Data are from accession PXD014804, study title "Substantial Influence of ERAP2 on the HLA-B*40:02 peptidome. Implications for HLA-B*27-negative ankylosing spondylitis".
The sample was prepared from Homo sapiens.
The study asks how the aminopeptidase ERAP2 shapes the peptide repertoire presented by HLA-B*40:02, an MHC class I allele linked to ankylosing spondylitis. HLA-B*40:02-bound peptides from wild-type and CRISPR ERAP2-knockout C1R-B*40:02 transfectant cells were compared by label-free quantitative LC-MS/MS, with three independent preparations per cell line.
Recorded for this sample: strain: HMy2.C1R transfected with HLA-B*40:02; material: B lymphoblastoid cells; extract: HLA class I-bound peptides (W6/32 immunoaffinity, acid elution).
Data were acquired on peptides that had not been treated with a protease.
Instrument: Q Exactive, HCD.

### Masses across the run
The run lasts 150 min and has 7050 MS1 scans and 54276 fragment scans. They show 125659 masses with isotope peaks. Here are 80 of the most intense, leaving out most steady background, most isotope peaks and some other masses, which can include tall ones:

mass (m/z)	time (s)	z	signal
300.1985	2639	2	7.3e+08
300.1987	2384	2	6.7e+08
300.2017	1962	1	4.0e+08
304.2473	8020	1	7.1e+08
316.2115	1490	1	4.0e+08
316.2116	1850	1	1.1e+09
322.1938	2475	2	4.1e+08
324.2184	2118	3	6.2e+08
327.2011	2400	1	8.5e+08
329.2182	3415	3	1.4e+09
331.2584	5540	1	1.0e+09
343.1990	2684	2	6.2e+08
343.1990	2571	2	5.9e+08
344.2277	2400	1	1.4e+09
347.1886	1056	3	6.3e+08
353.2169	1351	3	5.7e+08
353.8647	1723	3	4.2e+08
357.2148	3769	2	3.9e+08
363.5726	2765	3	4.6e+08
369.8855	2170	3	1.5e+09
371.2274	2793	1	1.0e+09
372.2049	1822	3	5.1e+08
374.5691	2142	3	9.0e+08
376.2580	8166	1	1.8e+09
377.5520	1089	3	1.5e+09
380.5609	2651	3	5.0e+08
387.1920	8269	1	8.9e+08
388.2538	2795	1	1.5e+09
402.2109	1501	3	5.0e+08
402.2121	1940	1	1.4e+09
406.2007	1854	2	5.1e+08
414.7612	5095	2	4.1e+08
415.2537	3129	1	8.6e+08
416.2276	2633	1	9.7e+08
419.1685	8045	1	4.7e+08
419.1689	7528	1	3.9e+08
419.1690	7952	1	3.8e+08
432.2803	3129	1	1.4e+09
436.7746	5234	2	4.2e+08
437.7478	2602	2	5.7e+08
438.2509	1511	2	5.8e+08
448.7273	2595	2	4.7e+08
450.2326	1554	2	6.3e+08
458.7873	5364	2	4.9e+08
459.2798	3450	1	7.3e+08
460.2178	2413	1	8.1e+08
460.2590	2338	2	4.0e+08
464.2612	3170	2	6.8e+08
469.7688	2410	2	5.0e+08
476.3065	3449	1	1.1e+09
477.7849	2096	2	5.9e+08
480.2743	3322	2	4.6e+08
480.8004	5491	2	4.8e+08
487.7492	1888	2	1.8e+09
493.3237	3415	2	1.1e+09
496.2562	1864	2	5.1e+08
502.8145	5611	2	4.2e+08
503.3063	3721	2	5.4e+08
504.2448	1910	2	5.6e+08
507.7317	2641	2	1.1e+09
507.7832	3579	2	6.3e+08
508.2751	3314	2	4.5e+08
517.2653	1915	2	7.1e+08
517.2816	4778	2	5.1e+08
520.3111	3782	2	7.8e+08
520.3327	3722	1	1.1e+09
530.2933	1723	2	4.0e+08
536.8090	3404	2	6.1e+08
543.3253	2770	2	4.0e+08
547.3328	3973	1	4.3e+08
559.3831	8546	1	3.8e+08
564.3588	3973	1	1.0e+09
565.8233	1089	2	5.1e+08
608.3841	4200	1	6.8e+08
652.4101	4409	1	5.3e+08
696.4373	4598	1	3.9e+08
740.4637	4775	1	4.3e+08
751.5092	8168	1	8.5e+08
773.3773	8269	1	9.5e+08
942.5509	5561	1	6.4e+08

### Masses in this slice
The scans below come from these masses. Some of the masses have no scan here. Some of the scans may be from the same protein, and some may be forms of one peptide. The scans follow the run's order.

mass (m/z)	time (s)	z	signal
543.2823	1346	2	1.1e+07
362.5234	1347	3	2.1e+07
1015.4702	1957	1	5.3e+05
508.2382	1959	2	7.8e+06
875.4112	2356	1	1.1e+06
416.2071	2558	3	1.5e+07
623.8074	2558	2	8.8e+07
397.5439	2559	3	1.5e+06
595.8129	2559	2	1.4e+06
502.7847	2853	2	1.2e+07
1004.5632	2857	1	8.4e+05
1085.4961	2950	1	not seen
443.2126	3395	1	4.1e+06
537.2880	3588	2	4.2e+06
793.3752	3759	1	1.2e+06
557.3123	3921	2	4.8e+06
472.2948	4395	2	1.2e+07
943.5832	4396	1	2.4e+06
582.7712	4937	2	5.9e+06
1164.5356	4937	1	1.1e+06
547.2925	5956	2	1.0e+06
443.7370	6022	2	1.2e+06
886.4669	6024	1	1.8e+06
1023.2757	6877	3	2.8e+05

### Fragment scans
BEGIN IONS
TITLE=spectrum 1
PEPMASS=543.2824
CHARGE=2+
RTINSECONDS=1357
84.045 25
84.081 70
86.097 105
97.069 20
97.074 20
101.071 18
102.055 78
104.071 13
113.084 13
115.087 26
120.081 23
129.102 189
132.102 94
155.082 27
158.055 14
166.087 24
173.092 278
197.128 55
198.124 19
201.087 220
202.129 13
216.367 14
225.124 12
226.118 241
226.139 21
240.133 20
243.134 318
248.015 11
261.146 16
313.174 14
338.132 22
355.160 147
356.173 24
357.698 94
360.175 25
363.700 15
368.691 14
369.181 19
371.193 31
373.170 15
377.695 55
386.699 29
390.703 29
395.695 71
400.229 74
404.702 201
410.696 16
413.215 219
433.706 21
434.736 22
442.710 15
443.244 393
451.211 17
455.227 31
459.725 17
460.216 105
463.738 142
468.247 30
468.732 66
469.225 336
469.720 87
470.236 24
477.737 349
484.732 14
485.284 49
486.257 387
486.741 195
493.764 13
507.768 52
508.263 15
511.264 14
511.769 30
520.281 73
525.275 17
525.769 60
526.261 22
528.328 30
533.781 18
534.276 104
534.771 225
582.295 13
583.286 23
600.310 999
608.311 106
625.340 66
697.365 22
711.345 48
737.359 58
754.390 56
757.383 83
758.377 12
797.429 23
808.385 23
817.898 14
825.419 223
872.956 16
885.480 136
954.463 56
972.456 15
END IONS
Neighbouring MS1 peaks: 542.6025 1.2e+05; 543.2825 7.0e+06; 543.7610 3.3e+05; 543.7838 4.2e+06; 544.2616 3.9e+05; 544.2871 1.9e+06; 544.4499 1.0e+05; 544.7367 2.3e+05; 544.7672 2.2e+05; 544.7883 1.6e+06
Candidates: {"AEKRDPQEL": "99%"}
Annotated peaks:
imm(E-18) 84.045
imm(K-17) 84.081
imm(L/I) 86.097
imm(Q) 101.071
imm(E) 102.055
y1 132.102
a2 173.092
int. PQ-28 198.124
b2 201.087
int. PQ 226.118
y2-18 243.134
y2 261.146
int. PQE 355.160
y3-18 371.193
int. KRD 400.229
b7-17^2+ 404.702
b7^2+ 413.215
y7^2+ 443.244
y4-18 468.247
b8-18^2+ 468.732
y4-17 469.225
b8^2+ 477.737
b4 485.284
y4 486.257
y8^2+ 507.768
prec-18^2+ 534.276
prec-17^2+ 534.771
b5-18 582.295
b5-17 583.286
b5 600.310
b6 697.365
y6 757.383
a7 797.429
b7 825.419
y7 885.480
b8 954.463

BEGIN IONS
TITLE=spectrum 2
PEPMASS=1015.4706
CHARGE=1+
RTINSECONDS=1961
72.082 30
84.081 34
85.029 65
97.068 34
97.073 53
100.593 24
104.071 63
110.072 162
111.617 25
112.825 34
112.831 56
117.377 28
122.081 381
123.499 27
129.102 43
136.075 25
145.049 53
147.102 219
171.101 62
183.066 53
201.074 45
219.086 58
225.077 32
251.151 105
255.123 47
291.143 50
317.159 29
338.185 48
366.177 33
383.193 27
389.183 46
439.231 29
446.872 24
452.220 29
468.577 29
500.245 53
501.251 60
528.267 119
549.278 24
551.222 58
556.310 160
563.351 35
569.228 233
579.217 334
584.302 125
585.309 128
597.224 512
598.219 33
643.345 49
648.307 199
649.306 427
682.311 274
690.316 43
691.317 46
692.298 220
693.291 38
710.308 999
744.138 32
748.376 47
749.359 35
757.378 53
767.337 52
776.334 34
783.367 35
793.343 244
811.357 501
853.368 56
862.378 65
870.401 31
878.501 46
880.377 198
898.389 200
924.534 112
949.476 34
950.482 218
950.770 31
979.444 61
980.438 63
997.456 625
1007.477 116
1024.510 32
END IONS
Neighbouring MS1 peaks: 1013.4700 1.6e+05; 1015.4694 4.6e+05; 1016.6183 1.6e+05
Candidates: {"EENSHLTSV": "99%"}
Annotated peaks:
imm(V) 72.082
imm(H) 110.072
int. HL 251.151
int. SHLT 439.231
y5 556.310
a5 569.228
b5-18 579.217
b5 597.224
y6 643.345
a6 682.311
b6-18 692.298
b6-17 693.291
b6 710.308
y7 757.378
a7 783.367
b7-18 793.343
b7 811.357
b8-18 880.377
b8 898.389
prec-18 997.456

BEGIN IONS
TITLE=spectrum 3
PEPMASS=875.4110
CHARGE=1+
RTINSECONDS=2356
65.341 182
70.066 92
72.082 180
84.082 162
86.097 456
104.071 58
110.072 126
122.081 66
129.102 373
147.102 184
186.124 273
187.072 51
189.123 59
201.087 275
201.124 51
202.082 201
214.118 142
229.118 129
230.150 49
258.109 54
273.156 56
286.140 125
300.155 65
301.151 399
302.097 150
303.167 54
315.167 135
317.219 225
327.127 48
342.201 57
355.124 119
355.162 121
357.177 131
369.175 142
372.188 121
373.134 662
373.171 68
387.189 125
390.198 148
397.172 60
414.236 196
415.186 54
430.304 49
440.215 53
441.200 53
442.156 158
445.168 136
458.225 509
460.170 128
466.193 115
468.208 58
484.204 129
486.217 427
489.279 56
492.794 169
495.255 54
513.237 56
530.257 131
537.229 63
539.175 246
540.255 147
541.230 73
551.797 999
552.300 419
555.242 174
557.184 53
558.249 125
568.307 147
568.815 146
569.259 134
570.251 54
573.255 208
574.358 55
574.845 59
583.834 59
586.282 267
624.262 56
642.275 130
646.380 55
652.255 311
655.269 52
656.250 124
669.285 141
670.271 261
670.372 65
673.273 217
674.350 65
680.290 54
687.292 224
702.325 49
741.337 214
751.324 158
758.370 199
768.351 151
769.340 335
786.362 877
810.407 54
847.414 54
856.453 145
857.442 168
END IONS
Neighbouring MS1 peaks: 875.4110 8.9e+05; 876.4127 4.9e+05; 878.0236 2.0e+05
Candidates: {"AEGDISNVA": "99%"}
Annotated peaks:
imm(V) 72.082
imm(L/I) 86.097
y2 189.123
b2 201.087
b3 258.109
int. GDI 286.140
int. SNV 301.151
int. EGD 302.097
y3 303.167
int. ISN 315.167
b4-18 355.124
y4-18 372.188
b4 373.134
y4-17 373.171
y4 390.198
int. ISNV 414.236
a5 458.225
b5-18 468.208
b5 486.217
b6-18 555.242
b6 573.255
b7-18 669.285
b7-17 670.271
b7 687.292
a8 758.370
b8-18 768.351
b8-17 769.340
b8 786.362

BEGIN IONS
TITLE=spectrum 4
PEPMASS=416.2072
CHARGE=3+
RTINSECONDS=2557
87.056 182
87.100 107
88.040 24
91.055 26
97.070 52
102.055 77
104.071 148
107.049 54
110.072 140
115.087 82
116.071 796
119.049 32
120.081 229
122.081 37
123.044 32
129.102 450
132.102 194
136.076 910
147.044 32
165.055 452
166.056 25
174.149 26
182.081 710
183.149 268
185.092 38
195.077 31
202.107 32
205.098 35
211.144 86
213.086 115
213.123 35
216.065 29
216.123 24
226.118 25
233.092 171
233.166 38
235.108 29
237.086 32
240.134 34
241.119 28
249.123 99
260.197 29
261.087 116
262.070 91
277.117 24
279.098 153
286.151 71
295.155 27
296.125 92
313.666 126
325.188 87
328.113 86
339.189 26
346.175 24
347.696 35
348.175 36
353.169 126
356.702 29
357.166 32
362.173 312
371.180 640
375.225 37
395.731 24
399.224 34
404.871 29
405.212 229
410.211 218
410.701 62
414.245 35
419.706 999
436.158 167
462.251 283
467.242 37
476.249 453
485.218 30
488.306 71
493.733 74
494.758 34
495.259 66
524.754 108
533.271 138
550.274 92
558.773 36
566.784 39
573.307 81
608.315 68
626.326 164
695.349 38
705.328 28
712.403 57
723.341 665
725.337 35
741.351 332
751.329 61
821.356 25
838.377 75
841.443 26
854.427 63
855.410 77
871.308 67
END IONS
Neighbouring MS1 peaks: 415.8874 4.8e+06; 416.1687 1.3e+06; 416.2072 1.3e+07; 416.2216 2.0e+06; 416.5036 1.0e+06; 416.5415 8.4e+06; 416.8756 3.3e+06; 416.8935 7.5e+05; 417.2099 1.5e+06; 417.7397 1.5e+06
Candidates: {"REKPDDPLNY": "99%"}
Annotated peaks:
imm(N) 87.056
imm(D) 88.040
imm(E) 102.055
imm(Y) 136.076
y1 182.081
int. PL-28 183.149
int. PD-28 185.092
int. PL 211.144
int. PD 213.086
y2-17 279.098
b2 286.151
y2 296.125
b5^2+ 313.666
int. PLN 325.188
int. PDD 328.113
b6-18^2+ 362.173
b6^2+ 371.180
b7-18^2+ 410.701
b3 414.245
b7^2+ 419.706
b8-18^2+ 467.242
b8^2+ 476.249
b9-17^2+ 524.754
b9^2+ 533.271
b5-18 608.315
b5 626.326
b6-18 723.341
b6 741.351

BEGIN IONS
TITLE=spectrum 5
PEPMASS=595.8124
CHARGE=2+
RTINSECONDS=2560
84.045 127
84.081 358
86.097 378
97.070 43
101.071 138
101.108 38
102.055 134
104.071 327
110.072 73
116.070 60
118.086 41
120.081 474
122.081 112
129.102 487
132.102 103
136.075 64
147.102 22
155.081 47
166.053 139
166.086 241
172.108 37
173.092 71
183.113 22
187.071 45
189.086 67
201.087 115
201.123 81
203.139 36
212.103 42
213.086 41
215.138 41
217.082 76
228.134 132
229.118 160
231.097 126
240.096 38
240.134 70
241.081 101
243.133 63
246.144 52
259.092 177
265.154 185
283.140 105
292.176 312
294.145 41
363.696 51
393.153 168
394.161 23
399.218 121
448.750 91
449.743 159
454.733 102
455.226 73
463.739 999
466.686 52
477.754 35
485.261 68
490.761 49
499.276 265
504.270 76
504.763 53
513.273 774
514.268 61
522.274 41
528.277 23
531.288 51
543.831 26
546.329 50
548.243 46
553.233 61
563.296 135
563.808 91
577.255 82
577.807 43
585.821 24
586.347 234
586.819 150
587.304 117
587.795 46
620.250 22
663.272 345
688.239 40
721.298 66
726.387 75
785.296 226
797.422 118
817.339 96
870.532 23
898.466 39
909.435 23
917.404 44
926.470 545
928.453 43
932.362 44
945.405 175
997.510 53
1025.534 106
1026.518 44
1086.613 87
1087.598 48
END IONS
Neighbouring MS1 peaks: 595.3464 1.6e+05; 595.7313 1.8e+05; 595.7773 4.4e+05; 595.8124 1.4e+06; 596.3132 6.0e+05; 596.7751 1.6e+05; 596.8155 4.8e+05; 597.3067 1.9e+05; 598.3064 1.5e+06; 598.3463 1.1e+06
Candidates: {"KERGPSAAEVF": "90%"}
Annotated peaks:
imm(E-18) 84.045
imm(K-17) 84.081
a1 101.108
imm(E) 102.055
imm(F) 120.081
y1 166.086
b2-18 240.134
y2 265.154
b7^2+ 363.696
b8^2+ 399.218
b9-18^2+ 454.733
b9-17^2+ 455.226
b9^2+ 463.739
b10-18^2+ 504.270
b10-17^2+ 504.763
b10^2+ 513.273
prec-17^2+ 587.304
b7 726.387
b8 797.422
b9-17 909.435
b9 926.470
b10 1025.534

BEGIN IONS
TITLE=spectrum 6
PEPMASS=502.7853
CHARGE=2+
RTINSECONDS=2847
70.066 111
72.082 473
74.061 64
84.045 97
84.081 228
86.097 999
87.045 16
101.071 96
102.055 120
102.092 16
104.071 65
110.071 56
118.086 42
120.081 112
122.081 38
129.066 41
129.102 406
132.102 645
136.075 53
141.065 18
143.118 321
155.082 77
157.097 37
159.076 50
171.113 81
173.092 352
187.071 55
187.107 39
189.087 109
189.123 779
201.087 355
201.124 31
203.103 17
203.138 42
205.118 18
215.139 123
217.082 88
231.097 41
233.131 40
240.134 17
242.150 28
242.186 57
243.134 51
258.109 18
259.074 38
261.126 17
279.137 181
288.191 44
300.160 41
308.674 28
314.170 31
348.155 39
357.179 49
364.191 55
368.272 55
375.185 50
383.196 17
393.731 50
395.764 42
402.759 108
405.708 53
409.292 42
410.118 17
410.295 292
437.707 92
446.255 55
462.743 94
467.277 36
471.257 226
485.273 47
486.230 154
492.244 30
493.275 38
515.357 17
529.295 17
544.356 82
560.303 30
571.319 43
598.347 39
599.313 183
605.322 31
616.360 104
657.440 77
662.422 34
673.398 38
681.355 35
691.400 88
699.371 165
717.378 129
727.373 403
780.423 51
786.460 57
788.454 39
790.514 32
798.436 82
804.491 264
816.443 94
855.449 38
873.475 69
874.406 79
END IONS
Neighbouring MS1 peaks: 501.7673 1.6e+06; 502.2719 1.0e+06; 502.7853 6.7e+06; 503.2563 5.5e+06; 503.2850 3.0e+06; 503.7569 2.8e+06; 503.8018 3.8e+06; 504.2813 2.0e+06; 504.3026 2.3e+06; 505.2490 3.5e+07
Candidates: {"AELKSSTVGL": "99%"}
Annotated peaks:
imm(V) 72.082
imm(T) 74.061
imm(E-18) 84.045
imm(K-17) 84.081
imm(L/I) 86.097
imm(E) 102.055
int. VG-28 129.102
y1 132.102
int. VG 157.097
y2-18 171.113
a2 173.092
int. ST 189.087
y2 189.123
b2 201.087
int. TV 201.124
int. EL-28 215.139
int. LK 242.186
int. EL 243.134
y3 288.191
b6-17^2+ 300.160
b6^2+ 308.674
b3 314.170
int. SSTV 375.185
b5 529.295
b6-17 599.313
y7-18 673.398
y7 691.400
b7-18 699.371
b7 717.378
y8-18 786.460
a8 788.454
b8-18 798.436
y8 804.491
b8 816.443
b9-18 855.449
b9 873.475

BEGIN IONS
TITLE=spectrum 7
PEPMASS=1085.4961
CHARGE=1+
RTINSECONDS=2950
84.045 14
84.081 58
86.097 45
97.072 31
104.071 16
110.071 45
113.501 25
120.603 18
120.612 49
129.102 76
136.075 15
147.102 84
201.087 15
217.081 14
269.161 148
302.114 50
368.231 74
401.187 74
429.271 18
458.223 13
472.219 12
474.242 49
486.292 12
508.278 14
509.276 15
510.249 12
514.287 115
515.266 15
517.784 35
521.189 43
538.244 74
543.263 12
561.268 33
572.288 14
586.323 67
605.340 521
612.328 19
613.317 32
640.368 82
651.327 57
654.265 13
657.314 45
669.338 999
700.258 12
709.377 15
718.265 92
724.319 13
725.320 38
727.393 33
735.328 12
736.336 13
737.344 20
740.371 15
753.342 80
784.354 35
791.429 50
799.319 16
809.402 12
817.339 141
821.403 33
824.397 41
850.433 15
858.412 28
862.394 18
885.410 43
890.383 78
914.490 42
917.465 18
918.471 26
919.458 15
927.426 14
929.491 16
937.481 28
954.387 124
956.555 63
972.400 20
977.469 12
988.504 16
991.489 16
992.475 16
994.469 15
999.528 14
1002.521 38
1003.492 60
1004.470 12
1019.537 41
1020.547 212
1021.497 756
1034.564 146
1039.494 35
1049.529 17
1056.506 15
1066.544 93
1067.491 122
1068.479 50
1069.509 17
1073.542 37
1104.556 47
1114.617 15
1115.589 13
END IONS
Candidates: {"AETDPGM[Oxidation]VHL": "99%"}
Annotated peaks:
imm(E-18) 84.045
imm(L/I) 86.097
imm(H) 110.071
b2 201.087
y2 269.161
int. PGM[Oxidation] 302.114
y3 368.231
int. PGM[Oxidation]V 401.187
y4 515.266
int. PGM[Oxidation]VH 538.244
y5 572.288
y6-64 605.340
y6 669.338
b7-18 700.258
b7 718.265
b8-64 753.342
y7 784.354
b8-18 799.319
b8 817.339
y8 885.410
b9 954.387
prec-64 1021.497
prec-18 1067.491
prec-17 1068.479

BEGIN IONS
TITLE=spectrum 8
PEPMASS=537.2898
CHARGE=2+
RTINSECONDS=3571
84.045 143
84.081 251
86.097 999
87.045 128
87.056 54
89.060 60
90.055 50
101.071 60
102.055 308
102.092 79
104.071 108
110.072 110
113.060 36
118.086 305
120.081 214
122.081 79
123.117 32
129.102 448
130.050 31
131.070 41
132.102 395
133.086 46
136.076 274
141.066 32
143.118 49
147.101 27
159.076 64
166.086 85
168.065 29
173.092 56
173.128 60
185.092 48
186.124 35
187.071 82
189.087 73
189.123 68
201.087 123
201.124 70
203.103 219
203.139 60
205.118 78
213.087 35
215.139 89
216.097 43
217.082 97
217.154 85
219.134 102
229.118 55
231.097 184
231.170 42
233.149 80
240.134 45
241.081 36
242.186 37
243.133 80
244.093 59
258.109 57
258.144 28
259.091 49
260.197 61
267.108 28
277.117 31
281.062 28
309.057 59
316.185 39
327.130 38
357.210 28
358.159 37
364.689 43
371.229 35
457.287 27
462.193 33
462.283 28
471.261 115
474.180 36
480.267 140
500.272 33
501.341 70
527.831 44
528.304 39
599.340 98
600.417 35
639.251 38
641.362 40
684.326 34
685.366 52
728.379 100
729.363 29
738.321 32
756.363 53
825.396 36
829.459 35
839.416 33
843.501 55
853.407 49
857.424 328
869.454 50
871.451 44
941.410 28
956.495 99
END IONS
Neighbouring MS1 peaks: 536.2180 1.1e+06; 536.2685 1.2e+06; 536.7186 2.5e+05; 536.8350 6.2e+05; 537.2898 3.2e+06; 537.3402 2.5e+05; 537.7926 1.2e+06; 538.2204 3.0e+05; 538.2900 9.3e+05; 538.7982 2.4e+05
Candidates: {"KEIEVEEVV": "99%"}
Annotated peaks:
imm(E-18) 84.045
imm(K-17) 84.081
imm(L/I) 86.097
imm(E) 102.055
y1 118.086
y2 217.154
b2-18 240.134
b2 258.144
int. EVE 358.159
b6^2+ 364.689
b3 371.229
b4 500.272
b5 599.340
b6 728.379
b7-18 839.416
b7 857.424
b8 956.495

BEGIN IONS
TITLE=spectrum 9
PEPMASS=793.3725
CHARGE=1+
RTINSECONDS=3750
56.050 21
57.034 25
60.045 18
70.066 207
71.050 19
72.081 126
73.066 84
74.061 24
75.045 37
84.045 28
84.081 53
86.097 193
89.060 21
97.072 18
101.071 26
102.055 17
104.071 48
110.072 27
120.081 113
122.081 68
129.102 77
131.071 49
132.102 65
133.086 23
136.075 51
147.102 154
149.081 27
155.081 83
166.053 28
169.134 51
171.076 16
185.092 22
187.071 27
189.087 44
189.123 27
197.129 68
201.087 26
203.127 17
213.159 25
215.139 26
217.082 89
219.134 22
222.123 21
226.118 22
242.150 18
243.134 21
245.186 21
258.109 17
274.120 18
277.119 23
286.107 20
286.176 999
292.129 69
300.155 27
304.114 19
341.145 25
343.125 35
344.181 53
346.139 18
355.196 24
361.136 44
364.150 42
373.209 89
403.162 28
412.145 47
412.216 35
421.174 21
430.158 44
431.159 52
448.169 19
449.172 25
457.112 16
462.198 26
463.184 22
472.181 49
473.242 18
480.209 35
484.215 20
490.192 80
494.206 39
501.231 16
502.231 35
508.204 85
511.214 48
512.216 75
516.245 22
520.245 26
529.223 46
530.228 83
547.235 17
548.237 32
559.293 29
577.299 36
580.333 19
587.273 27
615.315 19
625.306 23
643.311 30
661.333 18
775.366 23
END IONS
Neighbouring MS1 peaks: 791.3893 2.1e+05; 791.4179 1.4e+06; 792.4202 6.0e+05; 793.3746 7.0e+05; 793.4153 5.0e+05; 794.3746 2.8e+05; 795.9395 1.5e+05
Candidates: {"SEFGSPGL": "99%"}
Annotated peaks:
a1 60.045
imm(P) 70.066
imm(E-18) 84.045
imm(L/I) 86.097
imm(E) 102.055
imm(F) 120.081
y1 132.102
int. PG 155.081
int. SP 185.092
a2 189.087
y2 189.123
b2 217.082
int. FGS-18 274.120
int. EF 277.119
y3 286.176
int. FGS 292.129
y4-18 355.196
b3 364.150
y4 373.209
b4-18 403.162
y5-18 412.216
b4 421.174
a5 480.209
b5-18 490.192
b5 508.204
y6-18 559.293
y6 577.299
prec-18 775.366

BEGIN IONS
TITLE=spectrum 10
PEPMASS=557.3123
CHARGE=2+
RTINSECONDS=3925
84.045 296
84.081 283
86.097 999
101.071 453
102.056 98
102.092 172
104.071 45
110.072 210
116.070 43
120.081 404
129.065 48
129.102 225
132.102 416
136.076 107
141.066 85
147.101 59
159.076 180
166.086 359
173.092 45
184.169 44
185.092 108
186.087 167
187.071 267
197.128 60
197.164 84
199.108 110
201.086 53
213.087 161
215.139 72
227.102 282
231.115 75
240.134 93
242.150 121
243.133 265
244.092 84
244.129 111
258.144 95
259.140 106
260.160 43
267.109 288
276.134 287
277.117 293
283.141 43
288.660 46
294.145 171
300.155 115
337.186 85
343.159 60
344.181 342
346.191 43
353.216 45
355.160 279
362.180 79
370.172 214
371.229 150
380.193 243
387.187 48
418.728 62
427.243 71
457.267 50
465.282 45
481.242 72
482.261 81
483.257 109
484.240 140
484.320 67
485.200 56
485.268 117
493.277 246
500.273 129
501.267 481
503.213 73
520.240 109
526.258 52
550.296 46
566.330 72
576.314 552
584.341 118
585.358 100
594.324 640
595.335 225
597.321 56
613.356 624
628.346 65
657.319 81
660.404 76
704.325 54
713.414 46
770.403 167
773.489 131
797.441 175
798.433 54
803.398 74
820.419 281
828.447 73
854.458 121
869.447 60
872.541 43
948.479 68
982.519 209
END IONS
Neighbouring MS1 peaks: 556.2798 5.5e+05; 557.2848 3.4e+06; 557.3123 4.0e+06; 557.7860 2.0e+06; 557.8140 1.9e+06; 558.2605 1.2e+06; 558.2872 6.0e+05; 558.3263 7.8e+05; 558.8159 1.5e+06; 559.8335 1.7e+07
Candidates: {"KEIELPSGQL": "99%"}
Annotated peaks:
imm(E-18) 84.045
imm(K-17) 84.081
imm(L/I) 86.097
imm(Q) 101.071
imm(E) 102.056
y1 132.102
b2-18 240.134
y2-18 242.150
y2-17 243.133
b2 258.144
y2 260.160
y3-17 300.155
b3-18 353.216
int. PSGQ 370.172
b3 371.229
y4-17 387.187
b8-18^2+ 418.728
b4-18 482.261
y5-18 483.257
y5-17 484.240
b4 500.273
y5 501.267
a5 585.358
y6-17 597.321
b5 613.356
b7 797.441
b8 854.458
b9 982.519
Further peaks fit a co-eluting peptide: HEIITPEQF (2+), giving y1 166.086, b2 267.109, y2 294.145, b3 380.193, b4 493.277, y4 520.240, b5 594.324, b7 820.419, b8 948.479

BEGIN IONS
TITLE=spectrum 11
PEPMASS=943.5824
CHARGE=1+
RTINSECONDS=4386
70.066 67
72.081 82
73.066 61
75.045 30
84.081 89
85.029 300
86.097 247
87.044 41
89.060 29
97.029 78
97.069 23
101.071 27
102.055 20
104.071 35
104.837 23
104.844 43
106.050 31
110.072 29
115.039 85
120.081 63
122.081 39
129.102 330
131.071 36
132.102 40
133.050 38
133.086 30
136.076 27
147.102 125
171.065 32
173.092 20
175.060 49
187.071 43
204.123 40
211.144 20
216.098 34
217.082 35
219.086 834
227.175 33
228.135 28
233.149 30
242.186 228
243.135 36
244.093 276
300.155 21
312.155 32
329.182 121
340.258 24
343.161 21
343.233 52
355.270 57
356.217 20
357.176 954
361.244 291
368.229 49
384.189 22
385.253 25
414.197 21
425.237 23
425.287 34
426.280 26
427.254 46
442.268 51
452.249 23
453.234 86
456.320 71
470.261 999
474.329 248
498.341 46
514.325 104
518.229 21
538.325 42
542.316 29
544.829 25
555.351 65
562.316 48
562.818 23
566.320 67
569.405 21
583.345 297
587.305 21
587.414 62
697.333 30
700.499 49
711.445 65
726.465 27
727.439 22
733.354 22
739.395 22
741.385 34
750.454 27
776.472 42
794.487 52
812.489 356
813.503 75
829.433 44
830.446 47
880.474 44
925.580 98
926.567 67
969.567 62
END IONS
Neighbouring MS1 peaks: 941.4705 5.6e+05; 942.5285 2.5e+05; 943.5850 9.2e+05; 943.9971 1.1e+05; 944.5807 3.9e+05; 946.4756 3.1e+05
Candidates: {"NELILKTL": "98%"}
Annotated peaks:
imm(K-17) 84.081
imm(L/I) 86.097
imm(E) 102.055
y1 132.102
a2 216.098
int. LI 227.175
y2 233.149
int. LK 242.186
int. EL 243.135
b2 244.093
a3 329.182
int. LIL 340.258
y3-18 343.233
int. ILK 355.270
int. ELI 356.217
b3 357.176
y3 361.244
a4 442.268
b4-18 452.249
b4-17 453.234
y4-18 456.320
b4 470.261
y4 474.329
a5 555.351
b5-17 566.320
y5-18 569.405
b5 583.345
y5 587.414
y6 700.499
b6 711.445
b7 812.489
prec-18 925.580

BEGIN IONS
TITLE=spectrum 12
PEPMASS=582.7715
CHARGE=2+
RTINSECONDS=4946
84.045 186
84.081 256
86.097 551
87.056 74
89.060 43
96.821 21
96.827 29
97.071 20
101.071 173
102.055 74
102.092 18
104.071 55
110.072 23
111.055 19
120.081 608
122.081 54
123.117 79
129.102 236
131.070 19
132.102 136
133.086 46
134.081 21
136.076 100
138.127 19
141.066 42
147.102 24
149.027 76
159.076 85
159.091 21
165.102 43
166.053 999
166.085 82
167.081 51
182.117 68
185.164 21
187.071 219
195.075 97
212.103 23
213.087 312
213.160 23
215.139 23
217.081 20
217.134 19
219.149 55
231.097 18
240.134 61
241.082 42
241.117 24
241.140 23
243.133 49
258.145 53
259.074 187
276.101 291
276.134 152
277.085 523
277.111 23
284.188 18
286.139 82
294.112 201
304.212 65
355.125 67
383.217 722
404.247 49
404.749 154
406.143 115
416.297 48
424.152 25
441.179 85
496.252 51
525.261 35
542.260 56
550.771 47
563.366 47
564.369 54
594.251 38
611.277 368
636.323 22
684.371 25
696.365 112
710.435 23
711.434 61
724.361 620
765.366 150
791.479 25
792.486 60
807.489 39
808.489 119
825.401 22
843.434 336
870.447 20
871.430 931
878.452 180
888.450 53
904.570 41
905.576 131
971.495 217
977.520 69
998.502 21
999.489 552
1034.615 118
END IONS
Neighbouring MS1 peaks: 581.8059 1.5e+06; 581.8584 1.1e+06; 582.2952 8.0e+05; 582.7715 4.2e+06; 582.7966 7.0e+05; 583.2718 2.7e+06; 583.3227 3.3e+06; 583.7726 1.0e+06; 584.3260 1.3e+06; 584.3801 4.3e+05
Candidates: {"[Gln->pyro-Glu]-QEVRDLFQM[Oxidation]": "99%"}
Annotated peaks:
a1 84.045
imm(L/I) 86.097
imm(Q) 101.071
imm(E) 102.055
imm(F) 120.081
y1 166.053
a2 213.087
b2 241.082
y2-18 276.101
int. FQ 276.134
y2-17 277.085
y2 294.112
y3-17 424.152
y3 441.179
b4 496.252
prec-64^2+ 550.771
b5-17 594.251
b5 611.277
a6 696.365
b6 724.361
a7 843.434
b7 871.430
a8 971.495
b8 999.489

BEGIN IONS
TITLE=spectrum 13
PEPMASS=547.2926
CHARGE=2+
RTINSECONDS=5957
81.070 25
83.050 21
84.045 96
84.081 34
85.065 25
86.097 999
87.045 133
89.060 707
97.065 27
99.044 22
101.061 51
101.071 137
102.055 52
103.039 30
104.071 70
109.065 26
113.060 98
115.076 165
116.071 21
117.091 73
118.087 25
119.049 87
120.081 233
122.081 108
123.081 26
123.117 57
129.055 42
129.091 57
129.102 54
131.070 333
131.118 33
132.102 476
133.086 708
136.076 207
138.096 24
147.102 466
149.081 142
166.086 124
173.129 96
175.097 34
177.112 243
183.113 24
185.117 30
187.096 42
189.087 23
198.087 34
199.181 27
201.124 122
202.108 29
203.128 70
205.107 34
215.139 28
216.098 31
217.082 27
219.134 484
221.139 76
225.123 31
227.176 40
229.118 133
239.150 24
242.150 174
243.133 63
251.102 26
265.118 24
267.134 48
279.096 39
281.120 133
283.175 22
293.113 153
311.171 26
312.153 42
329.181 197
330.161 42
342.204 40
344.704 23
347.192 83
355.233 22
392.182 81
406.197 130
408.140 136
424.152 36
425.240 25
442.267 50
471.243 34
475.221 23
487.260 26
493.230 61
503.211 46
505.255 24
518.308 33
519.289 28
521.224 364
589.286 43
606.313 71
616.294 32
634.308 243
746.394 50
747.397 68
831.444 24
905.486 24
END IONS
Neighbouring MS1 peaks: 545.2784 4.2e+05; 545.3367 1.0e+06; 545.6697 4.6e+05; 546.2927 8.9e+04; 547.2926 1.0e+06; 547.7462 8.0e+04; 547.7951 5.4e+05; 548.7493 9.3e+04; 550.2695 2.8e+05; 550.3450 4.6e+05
Candidates: {"LDYEIIQSL": "99%"}
Annotated peaks:
imm(E-18) 84.045
imm(L/I) 86.097
imm(Q) 101.071
imm(E) 102.055
y1 132.102
imm(Y) 136.076
a2 201.124
y2 219.134
b2 229.118
y3-18 329.181
y3 347.192
int. IIQ 355.233
b3 392.182
int. YEI 406.197
int. DYE 408.140
y4-18 442.267
a4 493.230
b4-18 503.211
b4 521.224
a5 606.313
b5-18 616.294
b5 634.308
b6 747.397

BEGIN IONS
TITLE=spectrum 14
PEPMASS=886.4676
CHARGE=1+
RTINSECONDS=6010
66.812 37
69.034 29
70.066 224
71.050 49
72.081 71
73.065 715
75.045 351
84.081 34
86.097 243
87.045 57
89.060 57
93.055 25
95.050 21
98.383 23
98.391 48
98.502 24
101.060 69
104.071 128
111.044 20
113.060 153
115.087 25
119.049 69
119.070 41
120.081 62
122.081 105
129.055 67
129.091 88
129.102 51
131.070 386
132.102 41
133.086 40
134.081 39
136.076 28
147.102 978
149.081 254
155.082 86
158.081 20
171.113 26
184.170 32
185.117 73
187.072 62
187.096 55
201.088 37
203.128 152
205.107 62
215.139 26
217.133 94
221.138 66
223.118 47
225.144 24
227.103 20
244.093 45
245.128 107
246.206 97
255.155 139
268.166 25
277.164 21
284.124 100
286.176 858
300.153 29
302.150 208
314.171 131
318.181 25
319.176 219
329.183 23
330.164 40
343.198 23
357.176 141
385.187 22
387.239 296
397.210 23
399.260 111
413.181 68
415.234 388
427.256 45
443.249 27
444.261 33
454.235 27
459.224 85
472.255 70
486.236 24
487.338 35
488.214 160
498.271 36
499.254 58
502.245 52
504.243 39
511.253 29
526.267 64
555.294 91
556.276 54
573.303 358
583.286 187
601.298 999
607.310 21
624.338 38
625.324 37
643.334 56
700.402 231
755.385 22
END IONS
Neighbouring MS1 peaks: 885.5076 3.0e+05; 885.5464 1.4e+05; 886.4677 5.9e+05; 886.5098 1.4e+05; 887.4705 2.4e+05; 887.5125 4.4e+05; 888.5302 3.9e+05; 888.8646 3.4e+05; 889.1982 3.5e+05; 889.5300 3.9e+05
Candidates: {"GEPFGLPGL": "99%"}
Annotated peaks:
imm(P) 70.066
imm(L/I) 86.097
imm(F) 120.081
y1 132.102
y2-18 171.113
b2 187.072
y3-18 268.166
b3 284.124
y3 286.176
int. PFG 302.150
int. FGL 318.181
y4 399.260
b4-18 413.181
int. PFGL 415.234
b5 488.214
a6 573.303
b6-18 583.286
b6 601.298
y7 700.402

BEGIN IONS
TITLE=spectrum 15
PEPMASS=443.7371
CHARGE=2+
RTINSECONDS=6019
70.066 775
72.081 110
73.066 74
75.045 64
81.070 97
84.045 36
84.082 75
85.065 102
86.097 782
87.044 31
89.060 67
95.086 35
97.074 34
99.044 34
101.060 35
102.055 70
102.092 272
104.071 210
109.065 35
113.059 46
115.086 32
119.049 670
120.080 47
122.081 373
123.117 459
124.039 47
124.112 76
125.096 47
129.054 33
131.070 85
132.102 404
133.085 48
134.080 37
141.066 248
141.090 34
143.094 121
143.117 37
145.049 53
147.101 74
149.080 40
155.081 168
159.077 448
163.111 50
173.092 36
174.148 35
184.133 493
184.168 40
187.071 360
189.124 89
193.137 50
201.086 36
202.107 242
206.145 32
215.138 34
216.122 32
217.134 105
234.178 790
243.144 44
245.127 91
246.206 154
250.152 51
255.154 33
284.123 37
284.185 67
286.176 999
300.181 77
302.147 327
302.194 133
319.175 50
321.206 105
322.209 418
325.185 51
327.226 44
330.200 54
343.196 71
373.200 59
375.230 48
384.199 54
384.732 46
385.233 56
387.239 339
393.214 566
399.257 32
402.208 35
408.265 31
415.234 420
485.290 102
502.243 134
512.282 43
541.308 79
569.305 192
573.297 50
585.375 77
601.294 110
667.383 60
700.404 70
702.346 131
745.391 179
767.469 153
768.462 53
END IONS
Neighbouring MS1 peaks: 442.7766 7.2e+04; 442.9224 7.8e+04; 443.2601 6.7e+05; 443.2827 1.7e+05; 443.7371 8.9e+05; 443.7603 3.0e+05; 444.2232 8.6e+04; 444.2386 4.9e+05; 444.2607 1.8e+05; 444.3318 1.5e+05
The same neutral mass as scan 14, in a different charge state and at about the same time. Shared peaks include that scan's b2, b3, b6, y1, y3, y4 and y7.
Candidates: {"GEPFGLPGL": "70%", "GELGPFPGI": "25%"}
Annotated peaks (first sequence):
imm(P) 70.066
imm(E-18) 84.045
imm(L/I) 86.097
imm(E) 102.055
imm(F) 120.080
y1 132.102
a2 159.077
b2 187.071
y2 189.124
b3 284.123
y3 286.176
int. PFG 302.147
int. GLPG 325.185
y4 399.257
int. PFGL 415.234
int. PFGLPG 569.305
b6 601.294
y7 700.404

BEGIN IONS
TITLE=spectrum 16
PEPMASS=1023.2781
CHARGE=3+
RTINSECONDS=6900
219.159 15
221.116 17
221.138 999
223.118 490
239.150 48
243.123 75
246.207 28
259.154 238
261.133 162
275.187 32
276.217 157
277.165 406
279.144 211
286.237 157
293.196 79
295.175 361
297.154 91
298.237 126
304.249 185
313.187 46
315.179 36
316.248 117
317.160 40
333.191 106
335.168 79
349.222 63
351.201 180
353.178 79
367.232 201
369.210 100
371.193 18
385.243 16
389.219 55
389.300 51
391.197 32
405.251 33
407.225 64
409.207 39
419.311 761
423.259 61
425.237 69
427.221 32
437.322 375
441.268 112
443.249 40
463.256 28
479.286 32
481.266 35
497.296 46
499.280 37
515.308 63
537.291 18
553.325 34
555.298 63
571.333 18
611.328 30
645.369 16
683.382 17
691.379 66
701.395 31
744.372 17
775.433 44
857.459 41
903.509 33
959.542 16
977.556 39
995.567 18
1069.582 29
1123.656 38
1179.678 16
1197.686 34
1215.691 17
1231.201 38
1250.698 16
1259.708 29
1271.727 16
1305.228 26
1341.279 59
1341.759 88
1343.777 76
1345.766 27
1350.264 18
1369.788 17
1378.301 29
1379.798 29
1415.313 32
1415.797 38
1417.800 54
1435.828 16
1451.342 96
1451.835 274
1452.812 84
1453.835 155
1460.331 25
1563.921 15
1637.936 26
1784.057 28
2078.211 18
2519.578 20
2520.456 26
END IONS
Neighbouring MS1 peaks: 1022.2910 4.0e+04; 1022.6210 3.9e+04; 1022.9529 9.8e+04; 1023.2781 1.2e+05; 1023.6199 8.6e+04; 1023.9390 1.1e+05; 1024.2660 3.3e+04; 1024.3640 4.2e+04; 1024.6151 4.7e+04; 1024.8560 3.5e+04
Candidates: no peptide assigned

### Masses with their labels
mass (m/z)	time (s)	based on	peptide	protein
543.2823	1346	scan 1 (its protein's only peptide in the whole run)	AEKRDPQEL	SAP30BP (rests on one peptide)
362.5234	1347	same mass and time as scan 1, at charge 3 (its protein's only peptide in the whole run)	AEKRDPQEL	SAP30BP (rests on one peptide)
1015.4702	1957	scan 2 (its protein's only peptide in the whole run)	EENSHLTSV	ETS2 (rests on one peptide)
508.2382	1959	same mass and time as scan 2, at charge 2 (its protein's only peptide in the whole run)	EENSHLTSV	ETS2 (rests on one peptide)
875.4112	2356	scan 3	AEGDISNVA	ATXN10
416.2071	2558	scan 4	REKPDDPLNY	NDUFA11
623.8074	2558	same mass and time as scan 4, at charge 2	REKPDDPLNY	NDUFA11
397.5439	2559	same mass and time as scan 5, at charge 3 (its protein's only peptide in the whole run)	KERGPSAAEVF	KBTBD6 (or a close relative) (rests on one peptide)
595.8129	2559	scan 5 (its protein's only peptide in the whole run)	KERGPSAAEVF	KBTBD6 (or a close relative) (rests on one peptide)
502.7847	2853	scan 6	AELKSSTVGL	FAM50A (or a close relative)
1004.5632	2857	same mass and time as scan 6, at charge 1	AELKSSTVGL	FAM50A (or a close relative)
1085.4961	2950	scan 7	AETDPGM[Oxidation]VHL	CNOT2
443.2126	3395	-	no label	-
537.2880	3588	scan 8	KEIEVEEVV	MAP3K7
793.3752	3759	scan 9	SEFGSPGL	MAP1S
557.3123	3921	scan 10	KEIELPSGQL	NAT10
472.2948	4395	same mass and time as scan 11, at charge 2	NELILKTL	UCK2
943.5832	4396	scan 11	NELILKTL	UCK2
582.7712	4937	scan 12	[Gln->pyro-Glu]-QEVRDLFQM[Oxidation]	UCK2
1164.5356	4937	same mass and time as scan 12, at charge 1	[Gln->pyro-Glu]-QEVRDLFQM[Oxidation]	UCK2
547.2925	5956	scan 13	LDYEIIQSL	NAT10
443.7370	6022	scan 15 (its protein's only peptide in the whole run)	GEPFGLPGL (uncertain)	ZNF48, if the peptide is right (rests on one peptide)
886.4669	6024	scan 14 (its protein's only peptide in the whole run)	GEPFGLPGL	ZNF48 (rests on one peptide)
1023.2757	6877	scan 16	no label	-

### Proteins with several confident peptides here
- Scans 10 and 13: 2 peptides of RNA cytidine acetyltransferase (NAT10, Q9H0A0). These scans cover residues 339-347 and 882-891 of its 1025 residues.
- Scans 11 and 12: 2 peptides of Uridine-cytidine kinase 2 (UCK2, Q9BZX2). These scans cover residues 91-98 and 143-151 of its 261 residues.